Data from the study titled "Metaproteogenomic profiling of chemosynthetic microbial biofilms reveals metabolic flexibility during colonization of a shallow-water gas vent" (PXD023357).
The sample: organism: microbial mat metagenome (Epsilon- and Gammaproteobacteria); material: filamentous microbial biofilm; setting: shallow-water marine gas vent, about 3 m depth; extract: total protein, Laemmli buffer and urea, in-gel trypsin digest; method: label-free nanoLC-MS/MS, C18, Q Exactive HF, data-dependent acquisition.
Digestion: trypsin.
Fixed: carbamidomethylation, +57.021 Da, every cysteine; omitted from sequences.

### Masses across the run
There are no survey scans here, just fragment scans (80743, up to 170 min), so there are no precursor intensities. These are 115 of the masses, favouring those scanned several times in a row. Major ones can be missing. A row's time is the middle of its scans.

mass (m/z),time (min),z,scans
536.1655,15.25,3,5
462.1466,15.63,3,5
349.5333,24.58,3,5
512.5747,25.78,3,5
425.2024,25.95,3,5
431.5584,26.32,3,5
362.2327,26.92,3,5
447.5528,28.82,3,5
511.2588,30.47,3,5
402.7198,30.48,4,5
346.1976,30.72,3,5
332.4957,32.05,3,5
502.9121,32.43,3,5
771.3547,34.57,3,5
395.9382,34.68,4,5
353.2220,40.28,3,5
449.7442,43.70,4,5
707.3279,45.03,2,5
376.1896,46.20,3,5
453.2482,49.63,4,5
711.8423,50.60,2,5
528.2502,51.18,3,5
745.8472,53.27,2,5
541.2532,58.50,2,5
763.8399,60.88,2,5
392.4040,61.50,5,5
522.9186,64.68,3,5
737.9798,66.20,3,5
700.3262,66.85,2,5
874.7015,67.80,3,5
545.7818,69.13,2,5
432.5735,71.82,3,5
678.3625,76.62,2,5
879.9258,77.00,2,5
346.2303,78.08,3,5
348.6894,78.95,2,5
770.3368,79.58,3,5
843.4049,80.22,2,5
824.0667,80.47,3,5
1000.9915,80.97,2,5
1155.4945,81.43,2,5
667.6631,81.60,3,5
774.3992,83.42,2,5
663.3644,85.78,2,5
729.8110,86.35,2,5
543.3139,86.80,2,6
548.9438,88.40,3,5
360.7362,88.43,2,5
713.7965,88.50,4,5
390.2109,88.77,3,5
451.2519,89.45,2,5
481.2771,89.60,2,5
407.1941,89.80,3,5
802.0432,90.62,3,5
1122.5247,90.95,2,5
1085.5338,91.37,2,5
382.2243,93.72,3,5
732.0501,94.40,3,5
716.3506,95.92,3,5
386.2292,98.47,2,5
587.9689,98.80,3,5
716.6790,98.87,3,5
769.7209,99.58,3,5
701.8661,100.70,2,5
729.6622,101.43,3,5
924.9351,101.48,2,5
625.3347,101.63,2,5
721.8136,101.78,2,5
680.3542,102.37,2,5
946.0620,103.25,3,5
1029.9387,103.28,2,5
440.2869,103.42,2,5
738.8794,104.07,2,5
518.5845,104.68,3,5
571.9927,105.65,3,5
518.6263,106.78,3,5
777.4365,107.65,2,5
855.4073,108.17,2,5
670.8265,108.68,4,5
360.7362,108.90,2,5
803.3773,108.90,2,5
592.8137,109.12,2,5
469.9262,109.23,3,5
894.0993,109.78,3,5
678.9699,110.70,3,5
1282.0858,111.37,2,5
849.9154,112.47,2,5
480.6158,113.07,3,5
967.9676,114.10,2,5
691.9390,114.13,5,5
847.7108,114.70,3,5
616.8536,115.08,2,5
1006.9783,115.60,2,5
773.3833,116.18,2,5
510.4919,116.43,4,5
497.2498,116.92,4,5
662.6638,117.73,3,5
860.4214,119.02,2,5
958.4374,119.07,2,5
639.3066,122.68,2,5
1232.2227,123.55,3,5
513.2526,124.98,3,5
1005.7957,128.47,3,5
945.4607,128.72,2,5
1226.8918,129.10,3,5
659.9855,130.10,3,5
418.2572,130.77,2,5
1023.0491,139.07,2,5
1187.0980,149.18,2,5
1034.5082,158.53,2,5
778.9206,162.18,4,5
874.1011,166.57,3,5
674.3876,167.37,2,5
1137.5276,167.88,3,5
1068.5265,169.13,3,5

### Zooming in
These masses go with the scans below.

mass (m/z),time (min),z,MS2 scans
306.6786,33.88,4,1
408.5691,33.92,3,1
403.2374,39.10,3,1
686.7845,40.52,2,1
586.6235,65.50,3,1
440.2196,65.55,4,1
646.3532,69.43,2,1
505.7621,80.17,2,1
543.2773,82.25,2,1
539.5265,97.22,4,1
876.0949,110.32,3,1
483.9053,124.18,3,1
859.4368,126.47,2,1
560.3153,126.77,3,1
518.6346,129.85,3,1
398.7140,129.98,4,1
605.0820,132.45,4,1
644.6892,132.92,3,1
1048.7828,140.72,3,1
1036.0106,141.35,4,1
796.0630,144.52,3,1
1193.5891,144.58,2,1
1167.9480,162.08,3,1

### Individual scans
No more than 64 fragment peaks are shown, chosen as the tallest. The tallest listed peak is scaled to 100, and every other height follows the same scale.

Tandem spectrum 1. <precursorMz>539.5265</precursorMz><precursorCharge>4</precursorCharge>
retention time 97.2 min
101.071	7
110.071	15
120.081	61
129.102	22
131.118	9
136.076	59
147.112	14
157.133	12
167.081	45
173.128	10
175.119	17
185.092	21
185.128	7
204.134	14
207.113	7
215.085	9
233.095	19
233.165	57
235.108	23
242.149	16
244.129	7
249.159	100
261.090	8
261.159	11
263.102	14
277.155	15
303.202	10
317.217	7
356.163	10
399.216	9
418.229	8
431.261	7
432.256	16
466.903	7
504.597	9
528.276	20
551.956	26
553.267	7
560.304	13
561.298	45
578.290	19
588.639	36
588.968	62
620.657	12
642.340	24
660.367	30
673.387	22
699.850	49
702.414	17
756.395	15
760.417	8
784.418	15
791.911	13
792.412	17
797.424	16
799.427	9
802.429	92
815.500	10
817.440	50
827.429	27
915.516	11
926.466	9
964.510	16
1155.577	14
Leading candidate: EMLQAAIDKTQEHVEGTVR [99%]
Labelled peaks:
- 101.071: immonium Q
- 110.071: immonium H
- 175.119: y1
- 233.095: a2
- 261.090: b2
- 356.163: b3-H2O
- 399.216: y7(2+)
- 432.256: y4
- 466.903: y12(3+)
- 504.597: y13(3+)
- 528.276: y14(3+)
- 551.956: y15(3+)
- 561.298: y5
- 578.290: y10(2+)
- 642.340: y11(2+)
- 660.367: y6
- 699.850: y12(2+)
- 756.395: y13(2+)
- 791.911: y14(2+)
- 792.412: y14(2+) iso1
- 797.424: y7
- 827.429: y15(2+)
- 926.466: y8
- 1155.577: y10

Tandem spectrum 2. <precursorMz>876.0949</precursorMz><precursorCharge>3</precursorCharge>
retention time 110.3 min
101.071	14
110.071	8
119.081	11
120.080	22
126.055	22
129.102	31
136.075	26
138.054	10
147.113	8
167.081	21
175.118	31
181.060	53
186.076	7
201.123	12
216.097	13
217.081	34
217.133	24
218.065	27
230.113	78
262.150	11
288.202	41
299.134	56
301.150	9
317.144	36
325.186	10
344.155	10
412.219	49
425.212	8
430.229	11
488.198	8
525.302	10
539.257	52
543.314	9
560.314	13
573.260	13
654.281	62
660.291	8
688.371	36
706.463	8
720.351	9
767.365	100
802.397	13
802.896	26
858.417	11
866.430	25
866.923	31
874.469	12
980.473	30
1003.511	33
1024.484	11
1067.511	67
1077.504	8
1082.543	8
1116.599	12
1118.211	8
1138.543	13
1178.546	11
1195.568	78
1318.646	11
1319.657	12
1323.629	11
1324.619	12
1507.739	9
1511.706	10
Leading candidate: TQSILTQSQQSTQGASNVLN(+0.98)NYSR [95%]
Labelled peaks:
- 101.071: immonium Q
- 136.075: immonium Y
- 175.118: y1
- 201.123: int. SI
- 216.097: int. QS
- 230.113: b2
- 262.150: y2
- 299.134: b3-H2O
- 301.150: int. SNV
- 317.144: b3
- 344.155: int. QSQ
- 412.219: b4-H2O
- 425.212: y3
- 430.229: b4
- 525.302: b5-H2O
- 539.257: y4
- 543.314: b5
- 654.281: y5
- 767.365: y6
- 866.430: y7
- 980.473: y8
- 1067.511: y9
- 1138.543: y10
- 1178.546: y11-NH3
- 1195.568: y11
- 1323.629: y12
- 1511.706: y14

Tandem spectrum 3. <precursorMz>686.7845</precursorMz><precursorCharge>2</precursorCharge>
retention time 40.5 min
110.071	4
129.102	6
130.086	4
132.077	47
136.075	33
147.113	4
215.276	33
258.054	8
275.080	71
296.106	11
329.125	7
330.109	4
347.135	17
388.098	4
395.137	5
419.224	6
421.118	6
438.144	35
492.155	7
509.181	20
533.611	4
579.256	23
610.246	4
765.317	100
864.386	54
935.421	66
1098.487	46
Leading candidate: NCYAVGECSNAK [99%]
Labelled peaks:
- 129.102: y1-H2O
- 130.086: y1-NH3
- 136.075: immonium Y
- 147.113: y1
- 258.054: b2-NH3
- 275.080: b2
- 395.137: int. CYA
- 419.224: y4
- 421.118: b3-NH3
- 438.144: b3
- 492.155: b4-NH3
- 509.181: b4
- 579.256: y5
- 765.317: y7
- 864.386: y8
- 935.421: y9
- 1098.487: y10

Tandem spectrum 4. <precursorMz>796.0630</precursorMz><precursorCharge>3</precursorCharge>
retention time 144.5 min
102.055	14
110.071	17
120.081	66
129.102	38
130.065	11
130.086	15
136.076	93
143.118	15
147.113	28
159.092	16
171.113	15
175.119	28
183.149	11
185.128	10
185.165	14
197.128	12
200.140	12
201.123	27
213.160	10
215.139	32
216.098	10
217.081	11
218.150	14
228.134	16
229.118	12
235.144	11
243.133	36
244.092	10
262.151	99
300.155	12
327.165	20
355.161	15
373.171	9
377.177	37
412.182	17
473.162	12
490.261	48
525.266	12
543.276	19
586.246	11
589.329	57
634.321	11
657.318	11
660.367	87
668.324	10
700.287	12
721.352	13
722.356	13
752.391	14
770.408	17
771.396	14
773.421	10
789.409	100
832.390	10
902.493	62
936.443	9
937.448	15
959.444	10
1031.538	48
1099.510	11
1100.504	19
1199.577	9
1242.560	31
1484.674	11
Leading candidate: ESGVGLNINENDLEVEAILDSR [99%]
Labelled peaks:
- 102.055: a1
- 175.119: y1
- 217.081: b2
- 262.151: y2
- 300.155: int. VEA
- 355.161: b4-H2O
- 373.171: b4
- 377.177: y3
- 412.182: b5-H2O
- 473.162: int. NEND
- 490.261: y4
- 525.266: b6-H2O
- 543.276: b6
- 657.318: b7
- 752.391: b8-H2O
- 770.408: b8
- 902.493: y8
- 1031.538: y9
- 1242.560: b12
- 1484.674: b14

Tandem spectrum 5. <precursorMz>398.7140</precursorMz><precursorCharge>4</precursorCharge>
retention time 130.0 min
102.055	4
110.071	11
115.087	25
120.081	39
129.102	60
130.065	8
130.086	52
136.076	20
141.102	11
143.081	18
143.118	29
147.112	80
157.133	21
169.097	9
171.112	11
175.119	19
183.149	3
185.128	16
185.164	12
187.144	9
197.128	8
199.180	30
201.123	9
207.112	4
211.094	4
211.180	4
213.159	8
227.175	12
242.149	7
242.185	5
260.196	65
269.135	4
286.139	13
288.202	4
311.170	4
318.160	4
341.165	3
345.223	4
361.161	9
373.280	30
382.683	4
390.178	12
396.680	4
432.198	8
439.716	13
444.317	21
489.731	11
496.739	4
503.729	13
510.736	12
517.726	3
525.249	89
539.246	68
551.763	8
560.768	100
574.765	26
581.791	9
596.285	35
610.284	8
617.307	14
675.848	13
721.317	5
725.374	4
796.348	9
Leading candidate: AAVDEGIVIGGGAALIK and a calcium ion in place of two protons (+37.947 Da), position not fixed by the fragments [40%]; alternatively none of these [60%]
Labelled peaks:
- 115.087: a2
- 129.102: y1-H2O
- 130.086: y1-NH3
- 143.081: b2
- 147.112: y1
- 187.144: y3(2+)
- 242.149: b3
- 242.185: y2-H2O
- 260.196: y2
- 286.139: int. AVD
- 373.280: y3
- 444.317: y4
- 675.848: y14(2+)

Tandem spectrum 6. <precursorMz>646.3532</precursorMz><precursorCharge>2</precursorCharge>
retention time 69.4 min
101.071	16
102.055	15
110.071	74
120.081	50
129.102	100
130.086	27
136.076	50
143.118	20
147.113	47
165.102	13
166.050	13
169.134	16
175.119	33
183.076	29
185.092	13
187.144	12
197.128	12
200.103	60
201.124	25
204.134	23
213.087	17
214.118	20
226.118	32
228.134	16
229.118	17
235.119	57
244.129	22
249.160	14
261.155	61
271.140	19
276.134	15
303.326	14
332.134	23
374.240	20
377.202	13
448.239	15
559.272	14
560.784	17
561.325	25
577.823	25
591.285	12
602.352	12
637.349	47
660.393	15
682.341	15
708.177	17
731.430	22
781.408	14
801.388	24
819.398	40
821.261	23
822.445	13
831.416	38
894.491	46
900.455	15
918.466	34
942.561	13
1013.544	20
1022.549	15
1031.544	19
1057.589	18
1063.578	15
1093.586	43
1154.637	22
Leading candidate: HPDVQLEVLNK [98%]
Labelled peaks:
- 101.071: immonium Q
- 102.055: immonium E
- 110.071: immonium H
- 129.102: y1-H2O
- 130.086: y1-NH3
- 147.113: y1
- 235.119: b2
- 244.129: y2-NH3
- 261.155: y2
- 332.134: b3-H2O
- 374.240: y3
- 577.823: y10(2+)
- 602.352: y5
- 637.349: prec-H2O(2+)
- 682.341: int. PDVQLE
- 801.388: b7-H2O
- 819.398: b7
- 900.455: b8-H2O
- 918.466: b8
- 942.561: y8
- 1013.544: b9-H2O
- 1031.544: b9
- 1057.589: y9
- 1154.637: y10

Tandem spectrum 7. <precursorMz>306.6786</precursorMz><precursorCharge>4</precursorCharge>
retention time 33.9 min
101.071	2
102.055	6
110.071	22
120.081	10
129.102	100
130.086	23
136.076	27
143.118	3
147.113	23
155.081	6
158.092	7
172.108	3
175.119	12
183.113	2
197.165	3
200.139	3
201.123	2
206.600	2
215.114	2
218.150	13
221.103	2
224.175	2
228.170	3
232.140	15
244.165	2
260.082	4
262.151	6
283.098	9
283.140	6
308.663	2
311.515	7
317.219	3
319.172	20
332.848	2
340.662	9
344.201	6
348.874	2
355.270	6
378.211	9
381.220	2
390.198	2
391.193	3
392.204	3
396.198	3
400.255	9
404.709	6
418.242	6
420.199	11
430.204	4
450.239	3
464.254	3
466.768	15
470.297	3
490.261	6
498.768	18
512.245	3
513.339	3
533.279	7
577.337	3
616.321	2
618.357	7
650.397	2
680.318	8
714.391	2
Leading candidate: VKPGQHIM(+15.99)VAK [99%]
Labelled peaks:
- 101.071: immonium Q
- 110.071: immonium H
- 129.102: y1-H2O
- 130.086: y1-NH3
- 147.113: y1
- 183.113: b4-NH3(2+)
- 200.139: y2-H2O
- 201.123: y2-NH3
- 218.150: y2
- 228.170: b2
- 283.140: int. PGQ
- 317.219: y3
- 332.848: y9(3+)
- 400.255: y4-CH4SO
- 418.242: y8-CH4SO(2+)
- 420.199: int. PGQH
- 450.239: y8(2+)
- 464.254: y4
- 466.768: y9-CH4SO(2+)
- 498.768: y9(2+)
- 513.339: y5-CH4SO
- 533.279: int. PGQHI
- 577.337: y5
- 650.397: y6-CH4SO
- 680.318: int. PGQHIM(+15.99)
- 714.391: y6

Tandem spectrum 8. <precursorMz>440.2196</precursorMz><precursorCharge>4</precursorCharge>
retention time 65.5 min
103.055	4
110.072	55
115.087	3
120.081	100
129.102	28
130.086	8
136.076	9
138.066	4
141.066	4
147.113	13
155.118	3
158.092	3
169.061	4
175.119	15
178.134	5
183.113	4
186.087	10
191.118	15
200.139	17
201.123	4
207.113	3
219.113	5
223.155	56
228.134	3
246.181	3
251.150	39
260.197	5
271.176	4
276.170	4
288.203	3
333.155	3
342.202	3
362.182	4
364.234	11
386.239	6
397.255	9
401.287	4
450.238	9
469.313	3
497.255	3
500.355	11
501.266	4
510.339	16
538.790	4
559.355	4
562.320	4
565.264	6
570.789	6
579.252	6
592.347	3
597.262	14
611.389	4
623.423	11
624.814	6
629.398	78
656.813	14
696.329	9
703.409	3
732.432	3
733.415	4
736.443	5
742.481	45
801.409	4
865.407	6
Leading candidate: FANLGDFKGDKN(+0.98)GM(+15.99)VK [98%]
Labelled peaks:
- 120.081: immonium F
- 129.102: y1-H2O
- 130.086: y1-NH3
- 147.113: y1
- 191.118: a2
- 219.113: b2
- 246.181: y2
- 333.155: b3
- 386.239: y4-CH4SO
- 450.238: y4
- 497.255: y9(2+)
- 501.266: y5-CH4SO
- 538.790: y10-CH4SO(2+)
- 565.264: y5
- 570.789: y10(2+)
- 624.814: y12-CH4SO(2+)
- 656.813: y12(2+)
- 801.409: y8-CH4SO
- 865.407: y8

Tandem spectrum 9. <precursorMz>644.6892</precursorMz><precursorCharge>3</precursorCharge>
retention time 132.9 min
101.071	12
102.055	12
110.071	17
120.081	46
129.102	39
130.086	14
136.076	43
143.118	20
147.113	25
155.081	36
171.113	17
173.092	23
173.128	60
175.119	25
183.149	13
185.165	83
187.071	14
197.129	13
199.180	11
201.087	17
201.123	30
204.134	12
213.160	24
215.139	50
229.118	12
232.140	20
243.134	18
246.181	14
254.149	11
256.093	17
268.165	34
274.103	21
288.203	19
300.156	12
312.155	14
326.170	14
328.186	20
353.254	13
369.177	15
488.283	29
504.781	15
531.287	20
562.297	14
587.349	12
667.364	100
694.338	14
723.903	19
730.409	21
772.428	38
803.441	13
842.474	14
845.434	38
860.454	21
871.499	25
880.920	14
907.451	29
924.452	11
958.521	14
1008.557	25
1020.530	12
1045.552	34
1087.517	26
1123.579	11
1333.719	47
Leading candidate: no peptide assigned

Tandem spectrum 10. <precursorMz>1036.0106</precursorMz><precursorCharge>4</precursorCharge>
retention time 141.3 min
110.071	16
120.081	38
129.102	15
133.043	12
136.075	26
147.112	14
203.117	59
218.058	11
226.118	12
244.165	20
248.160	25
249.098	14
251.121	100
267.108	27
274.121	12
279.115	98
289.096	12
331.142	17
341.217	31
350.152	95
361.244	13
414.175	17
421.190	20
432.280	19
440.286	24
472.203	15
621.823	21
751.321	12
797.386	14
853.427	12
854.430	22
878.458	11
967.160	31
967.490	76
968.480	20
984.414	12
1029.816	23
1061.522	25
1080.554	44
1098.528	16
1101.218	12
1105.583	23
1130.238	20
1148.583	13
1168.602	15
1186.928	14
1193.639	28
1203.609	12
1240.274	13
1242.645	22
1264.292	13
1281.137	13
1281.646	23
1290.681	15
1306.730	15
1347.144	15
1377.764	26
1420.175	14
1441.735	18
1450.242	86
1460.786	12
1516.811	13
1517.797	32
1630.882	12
Leading candidate: no peptide assigned

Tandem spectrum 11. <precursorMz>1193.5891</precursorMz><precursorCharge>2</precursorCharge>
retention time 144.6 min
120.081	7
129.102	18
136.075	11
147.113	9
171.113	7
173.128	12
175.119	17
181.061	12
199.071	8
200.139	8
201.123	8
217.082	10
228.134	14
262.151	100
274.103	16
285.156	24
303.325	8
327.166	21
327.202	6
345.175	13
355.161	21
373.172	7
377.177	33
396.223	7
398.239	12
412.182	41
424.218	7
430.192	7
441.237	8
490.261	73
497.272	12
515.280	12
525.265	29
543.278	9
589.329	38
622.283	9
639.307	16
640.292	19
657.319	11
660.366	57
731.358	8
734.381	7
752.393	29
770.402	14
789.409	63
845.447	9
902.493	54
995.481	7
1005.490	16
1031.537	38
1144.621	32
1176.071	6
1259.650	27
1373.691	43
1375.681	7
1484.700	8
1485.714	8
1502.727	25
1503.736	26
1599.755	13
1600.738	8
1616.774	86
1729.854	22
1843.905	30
The same neutral mass as scan 4, at another charge and at about the same time. Recurring here: that scan's b7, b8, y1, y2, y3, y4, y8 and y9.
Leading candidate: ESGVGLNINENDLEVEAILDSR [99%]
Labelled peaks:
- 171.113: int. GL
- 175.119: y1
- 199.071: b2-H2O
- 200.139: int. LN-CO
- 217.082: b2
- 228.134: int. LN
- 262.151: y2
- 274.103: b3
- 285.156: int. GLN
- 327.202: int. GVGL
- 345.175: a4
- 355.161: b4-H2O
- 373.172: b4
- 377.177: y3
- 398.239: int. GLNI
- 412.182: b5-H2O
- 430.192: b5
- 490.261: y4
- 515.280: a6
- 525.265: b6-H2O
- 543.278: b6
- 639.307: b7-H2O
- 640.292: b7-NH3
- 657.319: b7
- 752.393: b8-H2O
- 770.402: b8
- 902.493: y8
- 995.481: b10-H2O
- 1031.537: y9
- 1144.621: y10
- 1259.650: y11
- 1373.691: y12
- 1485.714: y13-NH3
- 1502.727: y13
- 1503.736: y13 iso1
- 1599.755: y14-NH3
- 1616.774: y14
- 1729.854: y15
- 1843.905: y16

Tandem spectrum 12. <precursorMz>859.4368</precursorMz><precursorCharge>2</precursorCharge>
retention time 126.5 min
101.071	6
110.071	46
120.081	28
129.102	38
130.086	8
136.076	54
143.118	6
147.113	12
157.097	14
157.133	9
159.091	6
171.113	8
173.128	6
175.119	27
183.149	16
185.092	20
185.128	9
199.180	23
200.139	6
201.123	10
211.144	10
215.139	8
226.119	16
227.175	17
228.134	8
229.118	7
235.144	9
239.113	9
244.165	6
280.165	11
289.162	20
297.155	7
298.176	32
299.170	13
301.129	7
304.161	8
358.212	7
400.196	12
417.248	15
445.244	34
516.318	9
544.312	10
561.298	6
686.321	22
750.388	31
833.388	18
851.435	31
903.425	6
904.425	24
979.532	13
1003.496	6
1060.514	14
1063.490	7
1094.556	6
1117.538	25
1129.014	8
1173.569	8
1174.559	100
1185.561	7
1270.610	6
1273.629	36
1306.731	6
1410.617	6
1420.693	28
Leading candidate: SPIFVGGGVAFGPQN(+0.98)NR [80%]; alternatively SPIFVGGGVAFGPQ(+0.98)NNR [15%]; alternatively SPIFVGGGVAFGPQNN(+0.98)R [5%]
Labelled peaks (first sequence):
- 101.071: immonium Q
- 120.081: immonium F
- 143.118: int. VA-CO
- 157.097: a2
- 171.113: int. VA
- 175.119: y1
- 183.149: int. PI-CO
- 185.092: b2
- 211.144: int. PI
- 226.119: int. PQ
- 228.134: int. GVA
- 280.165: b3-H2O
- 289.162: y2
- 298.176: b3
- 358.212: int. PIF
- 417.248: a4
- 445.244: b4
- 516.318: a5
- 544.312: b5
- 686.321: y6
- 833.388: y7
- 904.425: y8
- 1003.496: y9
- 1060.514: y10
- 1117.538: y11
- 1174.559: y12
- 1273.629: y13
- 1420.693: y14

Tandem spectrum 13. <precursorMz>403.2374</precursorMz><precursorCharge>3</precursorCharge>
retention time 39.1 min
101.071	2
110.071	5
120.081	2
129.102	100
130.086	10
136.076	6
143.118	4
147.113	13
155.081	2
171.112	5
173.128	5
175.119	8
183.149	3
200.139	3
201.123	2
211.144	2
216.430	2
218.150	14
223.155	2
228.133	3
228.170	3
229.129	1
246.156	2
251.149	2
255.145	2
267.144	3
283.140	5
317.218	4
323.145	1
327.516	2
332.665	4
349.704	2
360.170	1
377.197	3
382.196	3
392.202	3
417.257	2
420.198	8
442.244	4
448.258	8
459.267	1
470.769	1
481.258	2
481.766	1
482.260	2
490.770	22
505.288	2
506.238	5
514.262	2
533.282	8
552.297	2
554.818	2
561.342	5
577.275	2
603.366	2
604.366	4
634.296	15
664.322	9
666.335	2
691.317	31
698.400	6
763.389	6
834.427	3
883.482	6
Relative to scan 7, the neutral mass is about 15.99 Da lighter. Shared peaks include that scan's b2, y1, y2 and y3. Moved by the same mass, divided by the ion's charge: that scan's y4 to 448.258, y5 to 561.342, y6 to 698.400, y8(2+) to 442.244, y9(2+) to 490.770.
Leading candidate: VKPGQHIMVAK [99%]
Labelled peaks:
- 101.071: immonium Q
- 110.071: immonium H
- 129.102: y1-H2O
- 130.086: y1-NH3
- 147.113: y1
- 200.139: y2-H2O
- 201.123: y2-NH3
- 211.144: b2-NH3
- 218.150: y2
- 228.170: b2
- 283.140: int. PGQ
- 317.218: y3
- 323.145: int. GQH
- 327.516: y9(3+)
- 349.704: y6(2+)
- 420.198: int. PGQH
- 442.244: y8(2+)
- 448.258: y4
- 481.258: int. HIMV
- 482.260: y9-NH3(2+)
- 490.770: y9(2+)
- 533.282: int. PGQHI
- 554.818: y10(2+)
- 561.342: y5
- 664.322: int. PGQHIM
- 698.400: y6
- 883.482: y8

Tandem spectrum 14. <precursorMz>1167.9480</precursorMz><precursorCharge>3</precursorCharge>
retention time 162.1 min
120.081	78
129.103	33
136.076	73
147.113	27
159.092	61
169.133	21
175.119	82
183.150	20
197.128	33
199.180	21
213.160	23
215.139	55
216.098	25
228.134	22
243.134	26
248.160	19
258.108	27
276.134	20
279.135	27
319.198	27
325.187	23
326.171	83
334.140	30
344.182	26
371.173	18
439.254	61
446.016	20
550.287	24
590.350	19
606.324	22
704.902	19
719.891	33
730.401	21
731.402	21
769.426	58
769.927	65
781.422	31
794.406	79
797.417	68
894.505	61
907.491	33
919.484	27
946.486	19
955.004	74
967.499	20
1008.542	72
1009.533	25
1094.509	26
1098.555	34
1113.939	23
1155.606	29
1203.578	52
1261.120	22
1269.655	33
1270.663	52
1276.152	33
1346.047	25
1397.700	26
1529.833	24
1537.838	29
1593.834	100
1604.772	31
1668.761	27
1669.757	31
Leading candidate: LPGRDELLGM(+15.99)LLNVWNAPVQNFTIGM(+15.99)SALATK [99%]
Labelled peaks:
- 120.081: immonium F
- 129.103: y1-H2O
- 147.113: y1
- 159.092: immonium W
- 169.133: int. PV-CO
- 183.150: a2
- 197.128: int. PV
- 215.139: int. TI
- 228.134: int. LN
- 243.134: int. EL
- 248.160: y2
- 319.198: y3
- 325.187: int. PVQ
- 590.350: y6
- 606.324: b11(2+)
- 719.891: b13(2+)
- 769.426: b14(2+)
- 769.927: b14(2+) iso1
- 781.422: b7
- 794.406: y8
- 797.417: y15(2+)
- 894.505: b8
- 907.491: y9
- 919.484: b16(2+)
- 946.486: b17-NH3(2+)
- 955.004: b17(2+)
- 1008.542: y10
- 1098.555: b10
- 1155.606: y11
- 1269.655: y12
- 1276.152: y23(2+)
- 1397.700: y13
- 1529.833: y15-CH4SO
- 1537.838: b14
- 1593.834: y15

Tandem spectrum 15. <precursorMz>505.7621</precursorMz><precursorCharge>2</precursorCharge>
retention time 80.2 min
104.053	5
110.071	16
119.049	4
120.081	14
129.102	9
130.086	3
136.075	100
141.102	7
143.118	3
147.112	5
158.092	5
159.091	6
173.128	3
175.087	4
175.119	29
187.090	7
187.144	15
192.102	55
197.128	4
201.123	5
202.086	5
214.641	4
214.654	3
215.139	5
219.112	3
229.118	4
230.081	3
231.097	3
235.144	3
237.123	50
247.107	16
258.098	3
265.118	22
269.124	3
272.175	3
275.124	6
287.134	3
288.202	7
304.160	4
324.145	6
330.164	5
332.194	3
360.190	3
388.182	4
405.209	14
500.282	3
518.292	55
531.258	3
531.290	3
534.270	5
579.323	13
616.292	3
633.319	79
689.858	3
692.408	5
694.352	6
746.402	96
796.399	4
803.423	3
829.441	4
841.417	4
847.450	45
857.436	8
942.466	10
Leading candidate: YTLDLTER [40%]; alternatively YTIDLTER [40%]; alternatively YTIDITER [20%]
Labelled peaks (first sequence):
- 136.075: immonium Y
- 158.092: y1-NH3
- 175.119: y1
- 187.144: int. TL-CO
- 197.128: int. TL-H2O
- 201.123: int. LD-CO
- 215.139: int. TL
- 229.118: int. LD
- 231.097: int. TE
- 237.123: a2
- 247.107: b2-H2O
- 265.118: b2
- 287.134: y2-NH3
- 304.160: y2
- 330.164: int. TLD
- 360.190: b3-H2O
- 388.182: y3-NH3
- 405.209: y3
- 500.282: y4-H2O
- 518.292: y4
- 616.292: y5-NH3
- 633.319: y5
- 746.402: y6
- 829.441: y7-H2O
- 847.450: y7

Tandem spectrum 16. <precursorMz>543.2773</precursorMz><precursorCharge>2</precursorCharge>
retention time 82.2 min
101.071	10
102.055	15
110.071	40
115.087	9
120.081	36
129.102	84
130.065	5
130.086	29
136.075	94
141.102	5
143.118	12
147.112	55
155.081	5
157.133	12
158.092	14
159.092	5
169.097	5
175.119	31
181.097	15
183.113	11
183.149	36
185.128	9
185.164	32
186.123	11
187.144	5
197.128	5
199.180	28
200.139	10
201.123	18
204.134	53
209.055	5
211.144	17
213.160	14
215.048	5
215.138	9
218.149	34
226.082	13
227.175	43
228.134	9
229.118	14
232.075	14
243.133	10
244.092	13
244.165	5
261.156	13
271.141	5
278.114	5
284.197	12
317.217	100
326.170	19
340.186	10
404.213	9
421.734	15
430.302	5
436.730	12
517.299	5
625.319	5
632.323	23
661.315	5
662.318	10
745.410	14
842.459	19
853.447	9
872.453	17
Leading candidate: ENPLDIADAK [98%]
Labelled peaks:
- 102.055: a1
- 129.102: y1-H2O
- 130.086: y1-NH3
- 147.112: y1
- 200.139: y2-H2O
- 201.123: y2-NH3
- 218.149: y2
- 226.082: b2-H2O
- 244.092: b2
- 326.170: int. PLD
- 404.213: y4
- 421.734: y8(2+)
- 517.299: y5
- 625.319: int. PLDIAD
- 632.323: y6
- 745.410: y7
- 842.459: y8

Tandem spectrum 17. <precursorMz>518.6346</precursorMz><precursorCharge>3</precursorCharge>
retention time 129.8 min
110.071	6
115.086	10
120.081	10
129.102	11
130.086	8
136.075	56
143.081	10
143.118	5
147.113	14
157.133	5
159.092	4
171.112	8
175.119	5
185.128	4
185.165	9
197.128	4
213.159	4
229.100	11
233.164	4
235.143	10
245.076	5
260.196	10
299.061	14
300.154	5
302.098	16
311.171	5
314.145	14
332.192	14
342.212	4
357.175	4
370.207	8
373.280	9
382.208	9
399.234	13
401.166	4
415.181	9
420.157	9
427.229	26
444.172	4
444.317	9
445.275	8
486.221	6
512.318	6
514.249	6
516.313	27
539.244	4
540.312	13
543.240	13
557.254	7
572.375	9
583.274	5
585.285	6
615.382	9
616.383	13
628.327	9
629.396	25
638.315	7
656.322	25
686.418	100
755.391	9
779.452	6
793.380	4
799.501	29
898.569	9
Leading candidate: AAVDEGIVIGGGAALIK [99%]
Labelled peaks:
- 115.086: a2
- 129.102: y1-H2O
- 130.086: y1-NH3
- 143.081: b2
- 143.118: int. AV-CO
- 147.113: y1
- 157.133: int. AL-CO
- 171.112: int. AV
- 185.128: int. AL
- 185.165: int. IV-CO
- 213.159: int. IV
- 245.076: int. DE
- 260.196: y2
- 300.154: int. EGI
- 302.098: int. DEG
- 357.175: b4
- 373.280: y3
- 401.166: int. VDEG
- 415.181: int. AVDE
- 444.317: y4
- 486.221: b5
- 543.240: b6
- 572.375: y6
- 628.327: a7
- 629.396: y7
- 638.315: b7-H2O
- 656.322: b7
- 686.418: y8
- 755.391: b8
- 799.501: y9
- 898.569: y10

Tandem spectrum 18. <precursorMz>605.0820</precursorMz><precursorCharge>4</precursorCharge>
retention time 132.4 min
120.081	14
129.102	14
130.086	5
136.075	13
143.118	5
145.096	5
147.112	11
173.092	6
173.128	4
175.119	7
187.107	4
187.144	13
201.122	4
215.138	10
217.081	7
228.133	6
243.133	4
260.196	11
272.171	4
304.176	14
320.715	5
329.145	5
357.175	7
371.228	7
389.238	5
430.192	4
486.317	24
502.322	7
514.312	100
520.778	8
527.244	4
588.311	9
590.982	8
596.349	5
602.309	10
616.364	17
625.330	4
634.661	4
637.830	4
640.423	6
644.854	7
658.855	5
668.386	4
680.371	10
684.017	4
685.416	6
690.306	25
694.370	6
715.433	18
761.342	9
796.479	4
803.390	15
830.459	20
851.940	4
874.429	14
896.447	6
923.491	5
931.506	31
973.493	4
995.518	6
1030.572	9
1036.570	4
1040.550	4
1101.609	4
Leading candidate: RFPIPGKEDYIAVTDVNLEIK [99%]
Labelled peaks:
- 120.081: immonium F
- 129.102: y1-H2O
- 130.086: y1-NH3
- 136.075: immonium Y
- 147.112: y1
- 173.128: int. VT-CO
- 201.122: int. VT
- 215.138: int. LE-CO
- 217.081: int. TD
- 228.133: int. NL
- 243.133: int. LE
- 260.196: y2
- 304.176: b2
- 329.145: int. DVN
- 357.175: int. NLE
- 371.228: y3-H2O
- 389.238: y3
- 430.192: int. GKED
- 486.317: a4
- 502.322: y4
- 514.312: b4
- 520.778: b9(2+)
- 527.244: int. PGKED
- 602.309: b10(2+)
- 616.364: y5
- 658.855: b11(2+)
- 668.386: b6
- 680.371: y12-H2O(2+)
- 690.306: int. PGKEDY
- 694.370: b12(2+)
- 715.433: y6
- 796.479: b7
- 830.459: y7
- 851.940: b15(2+)
- 931.506: y8
- 1030.572: y9
- 1040.550: b9
- 1101.609: y10

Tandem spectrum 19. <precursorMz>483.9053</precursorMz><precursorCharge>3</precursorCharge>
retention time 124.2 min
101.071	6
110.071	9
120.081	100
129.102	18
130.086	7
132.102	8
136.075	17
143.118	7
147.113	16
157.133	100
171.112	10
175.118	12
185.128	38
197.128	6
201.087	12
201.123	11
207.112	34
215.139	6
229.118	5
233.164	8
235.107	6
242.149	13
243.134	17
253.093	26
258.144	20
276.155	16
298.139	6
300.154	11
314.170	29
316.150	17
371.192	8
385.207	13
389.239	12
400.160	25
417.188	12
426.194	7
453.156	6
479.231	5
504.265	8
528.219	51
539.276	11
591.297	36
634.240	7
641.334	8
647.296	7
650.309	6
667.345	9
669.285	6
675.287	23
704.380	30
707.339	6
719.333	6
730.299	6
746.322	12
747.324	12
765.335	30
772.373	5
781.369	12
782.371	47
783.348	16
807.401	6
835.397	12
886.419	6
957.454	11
Leading candidate: TLFMANMSHEIR [80%]; alternatively QLEAELDM(+15.99)LNEK selected as M+1 [5%]; alternatively none of these [15%]
Labelled peaks (first sequence):
- 110.071: immonium H
- 120.081: immonium F
- 175.118: y1
- 197.128: b2-H2O
- 215.139: b2
- 479.231: y8(2+)
- 641.334: y5
- 772.373: y6
- 886.419: y7
- 957.454: y8

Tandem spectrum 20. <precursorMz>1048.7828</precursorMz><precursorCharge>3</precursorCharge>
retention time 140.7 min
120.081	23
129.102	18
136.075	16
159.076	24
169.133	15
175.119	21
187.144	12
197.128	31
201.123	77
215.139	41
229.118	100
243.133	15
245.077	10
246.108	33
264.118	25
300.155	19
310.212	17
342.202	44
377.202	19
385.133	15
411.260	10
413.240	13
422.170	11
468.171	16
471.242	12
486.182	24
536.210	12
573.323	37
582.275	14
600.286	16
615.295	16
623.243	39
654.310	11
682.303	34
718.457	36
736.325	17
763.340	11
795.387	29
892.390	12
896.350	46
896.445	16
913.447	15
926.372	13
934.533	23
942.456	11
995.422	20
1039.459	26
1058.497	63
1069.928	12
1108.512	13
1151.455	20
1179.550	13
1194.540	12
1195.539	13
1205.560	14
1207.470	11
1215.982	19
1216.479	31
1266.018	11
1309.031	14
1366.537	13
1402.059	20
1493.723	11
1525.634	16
Leading candidate: DLIADSVEYMCNAHCADALVCISNCDK [99%]
Labelled peaks:
- 129.102: y1-H2O
- 136.075: immonium Y
- 201.123: a2
- 229.118: b2
- 300.155: int. IAD
- 342.202: b3
- 413.240: b4
- 422.170: y3
- 536.210: y4
- 615.295: b6
- 623.243: y5
- 736.325: y6
- 896.350: y7
- 995.422: y8
- 1069.928: y18(2+)
- 1108.512: y9
- 1151.455: y19(2+)
- 1179.550: y10
- 1207.470: y20-NH3(2+)
- 1215.982: y20(2+)
- 1216.479: y20(2+) iso1
- 1309.031: y22(2+)
- 1366.537: y23(2+)
- 1402.059: y24(2+)
- 1525.634: y13

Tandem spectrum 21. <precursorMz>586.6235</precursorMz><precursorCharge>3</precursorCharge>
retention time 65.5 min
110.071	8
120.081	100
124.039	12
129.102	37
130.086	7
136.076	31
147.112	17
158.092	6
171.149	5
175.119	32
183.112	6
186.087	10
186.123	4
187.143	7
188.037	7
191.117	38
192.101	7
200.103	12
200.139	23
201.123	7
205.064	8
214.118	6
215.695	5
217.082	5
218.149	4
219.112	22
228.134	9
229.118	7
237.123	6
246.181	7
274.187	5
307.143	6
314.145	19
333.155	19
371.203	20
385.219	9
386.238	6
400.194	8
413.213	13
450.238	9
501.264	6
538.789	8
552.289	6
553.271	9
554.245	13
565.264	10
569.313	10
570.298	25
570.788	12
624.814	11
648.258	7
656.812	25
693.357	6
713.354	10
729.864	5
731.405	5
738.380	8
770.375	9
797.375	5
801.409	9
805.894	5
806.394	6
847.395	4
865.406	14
Same neutral mass as scan 8, in a different charge state and at about the same time. The peaks in common include that scan's b3, y1, y2, y4, y5, y8, y10(2+) and y12(2+).
Leading candidate: FANLGDFKGDKN(+0.98)GM(+15.99)VK [99%]
Labelled peaks:
- 120.081: immonium F
- 129.102: y1-H2O
- 130.086: y1-NH3
- 147.112: y1
- 158.092: int. AN-CO
- 186.087: int. AN
- 186.123: int. KG
- 191.117: a2
- 200.139: int. NL-CO
- 205.064: int. GM(+15.99)
- 219.112: b2
- 228.134: int. NL
- 246.181: y2
- 333.155: b3
- 386.238: y4-CH4SO
- 450.238: y4
- 501.264: y5-CH4SO
- 538.789: y10-CH4SO(2+)
- 565.264: y5
- 570.788: y10(2+)
- 624.814: y12-CH4SO(2+)
- 656.812: y12(2+)
- 693.357: y6
- 713.354: y13(2+)
- 738.380: y14-CH4SO(2+)
- 770.375: y14(2+)
- 797.375: b15-H2O(2+)
- 801.409: y8-CH4SO
- 805.894: y15(2+)
- 806.394: y15(2+) iso1
- 847.395: y8-H2O
- 865.406: y8

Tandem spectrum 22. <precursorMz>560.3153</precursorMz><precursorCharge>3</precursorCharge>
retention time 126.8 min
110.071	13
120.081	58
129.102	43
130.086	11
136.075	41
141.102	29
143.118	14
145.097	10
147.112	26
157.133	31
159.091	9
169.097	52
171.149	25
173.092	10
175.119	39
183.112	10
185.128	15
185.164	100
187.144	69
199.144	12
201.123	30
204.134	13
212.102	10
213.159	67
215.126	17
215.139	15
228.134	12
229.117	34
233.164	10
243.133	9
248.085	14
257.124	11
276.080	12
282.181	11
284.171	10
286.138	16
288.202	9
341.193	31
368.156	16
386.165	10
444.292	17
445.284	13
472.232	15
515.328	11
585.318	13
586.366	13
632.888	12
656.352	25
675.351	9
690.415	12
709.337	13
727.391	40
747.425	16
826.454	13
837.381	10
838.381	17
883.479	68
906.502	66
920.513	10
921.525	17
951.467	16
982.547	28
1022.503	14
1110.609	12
Leading candidate: VLVEGAGAVGVAALMHGK [99%]
Labelled peaks:
- 110.071: immonium H
- 129.102: y1-H2O
- 130.086: y1-NH3
- 147.112: y1
- 185.164: a2
- 204.134: y2
- 213.159: b2
- 228.134: int. GAV
- 257.124: int. GAGA
- 286.138: int. VEG
- 341.193: y3
- 472.232: y4
- 585.318: y5
- 656.352: y6
- 675.351: y15-H2O(2+)
- 727.391: y7
- 826.454: y8
- 883.479: y9
- 982.547: y10
- 1110.609: y12

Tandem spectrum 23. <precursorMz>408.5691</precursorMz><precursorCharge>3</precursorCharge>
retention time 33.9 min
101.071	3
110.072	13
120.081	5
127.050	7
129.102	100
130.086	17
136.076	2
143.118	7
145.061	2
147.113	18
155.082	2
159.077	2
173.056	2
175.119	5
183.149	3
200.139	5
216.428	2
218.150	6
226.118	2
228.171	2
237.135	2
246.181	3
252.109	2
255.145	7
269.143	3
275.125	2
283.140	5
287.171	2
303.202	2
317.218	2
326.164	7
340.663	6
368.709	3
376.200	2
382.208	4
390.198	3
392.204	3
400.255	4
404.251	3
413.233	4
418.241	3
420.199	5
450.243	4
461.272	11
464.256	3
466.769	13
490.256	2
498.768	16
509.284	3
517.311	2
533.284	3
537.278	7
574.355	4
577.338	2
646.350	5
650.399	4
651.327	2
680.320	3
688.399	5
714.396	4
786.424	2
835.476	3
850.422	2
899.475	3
The same neutral mass as scan 7, at another charge and at about the same time. The peaks in common include that scan's y1, y2, y3, y4, y5, y6, y8(2+) and y9(2+).
Leading candidate: VKPGQHIM(+15.99)VAK [99%]
Labelled peaks:
- 101.071: immonium Q
- 110.072: immonium H
- 129.102: y1-H2O
- 130.086: y1-NH3
- 147.113: y1
- 200.139: y2-H2O
- 218.150: y2
- 228.171: b2
- 283.140: int. PGQ
- 317.218: y3
- 400.255: y4-CH4SO
- 418.241: y8-CH4SO(2+)
- 420.199: int. PGQH
- 450.243: y8(2+)
- 464.256: y4
- 466.769: y9-CH4SO(2+)
- 490.256: y9-NH3(2+)
- 498.768: y9(2+)
- 533.284: int. PGQHI
- 577.338: y5
- 650.399: y6-CH4SO
- 680.320: int. PGQHIM(+15.99)
- 714.396: y6
- 835.476: y8-CH4SO
- 899.475: y8

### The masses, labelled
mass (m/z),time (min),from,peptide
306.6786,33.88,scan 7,VKPGQHIM(+15.99)VAK
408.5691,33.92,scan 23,VKPGQHIM(+15.99)VAK
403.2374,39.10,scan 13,VKPGQHIMVAK
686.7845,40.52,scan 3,NCYAVGECSNAK
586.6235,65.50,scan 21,FANLGDFKGDKN(+0.98)GM(+15.99)VK
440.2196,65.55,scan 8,FANLGDFKGDKN(+0.98)GM(+15.99)VK
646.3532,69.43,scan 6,HPDVQLEVLNK
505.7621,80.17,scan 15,YTLDLTER (I or L uncertain)
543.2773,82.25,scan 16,ENPLDIADAK
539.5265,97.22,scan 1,EMLQAAIDKTQEHVEGTVR
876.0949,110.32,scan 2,TQSILTQSQQSTQGASNVLN(+0.98)NYSR
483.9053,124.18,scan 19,TLFMANMSHEIR (uncertain)
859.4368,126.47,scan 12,SPIFVGGGVAFGPQN(+0.98)NR (site uncertain)
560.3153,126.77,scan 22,VLVEGAGAVGVAALMHGK
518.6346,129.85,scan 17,AAVDEGIVIGGGAALIK
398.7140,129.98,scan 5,"AAVDEGIVIGGGAALIK, carrying a calcium ion in place of two protons (+37.947 Da) at an undetermined site (only a guess)"
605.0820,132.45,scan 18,RFPIPGKEDYIAVTDVNLEIK
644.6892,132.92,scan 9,unknown
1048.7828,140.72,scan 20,DLIADSVEYMCNAHCADALVCISNCDK
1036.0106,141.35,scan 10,unknown
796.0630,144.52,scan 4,ESGVGLNINENDLEVEAILDSR
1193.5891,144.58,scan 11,ESGVGLNINENDLEVEAILDSR
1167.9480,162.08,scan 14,LPGRDELLGM(+15.99)LLNVWNAPVQNFTIGM(+15.99)SALATK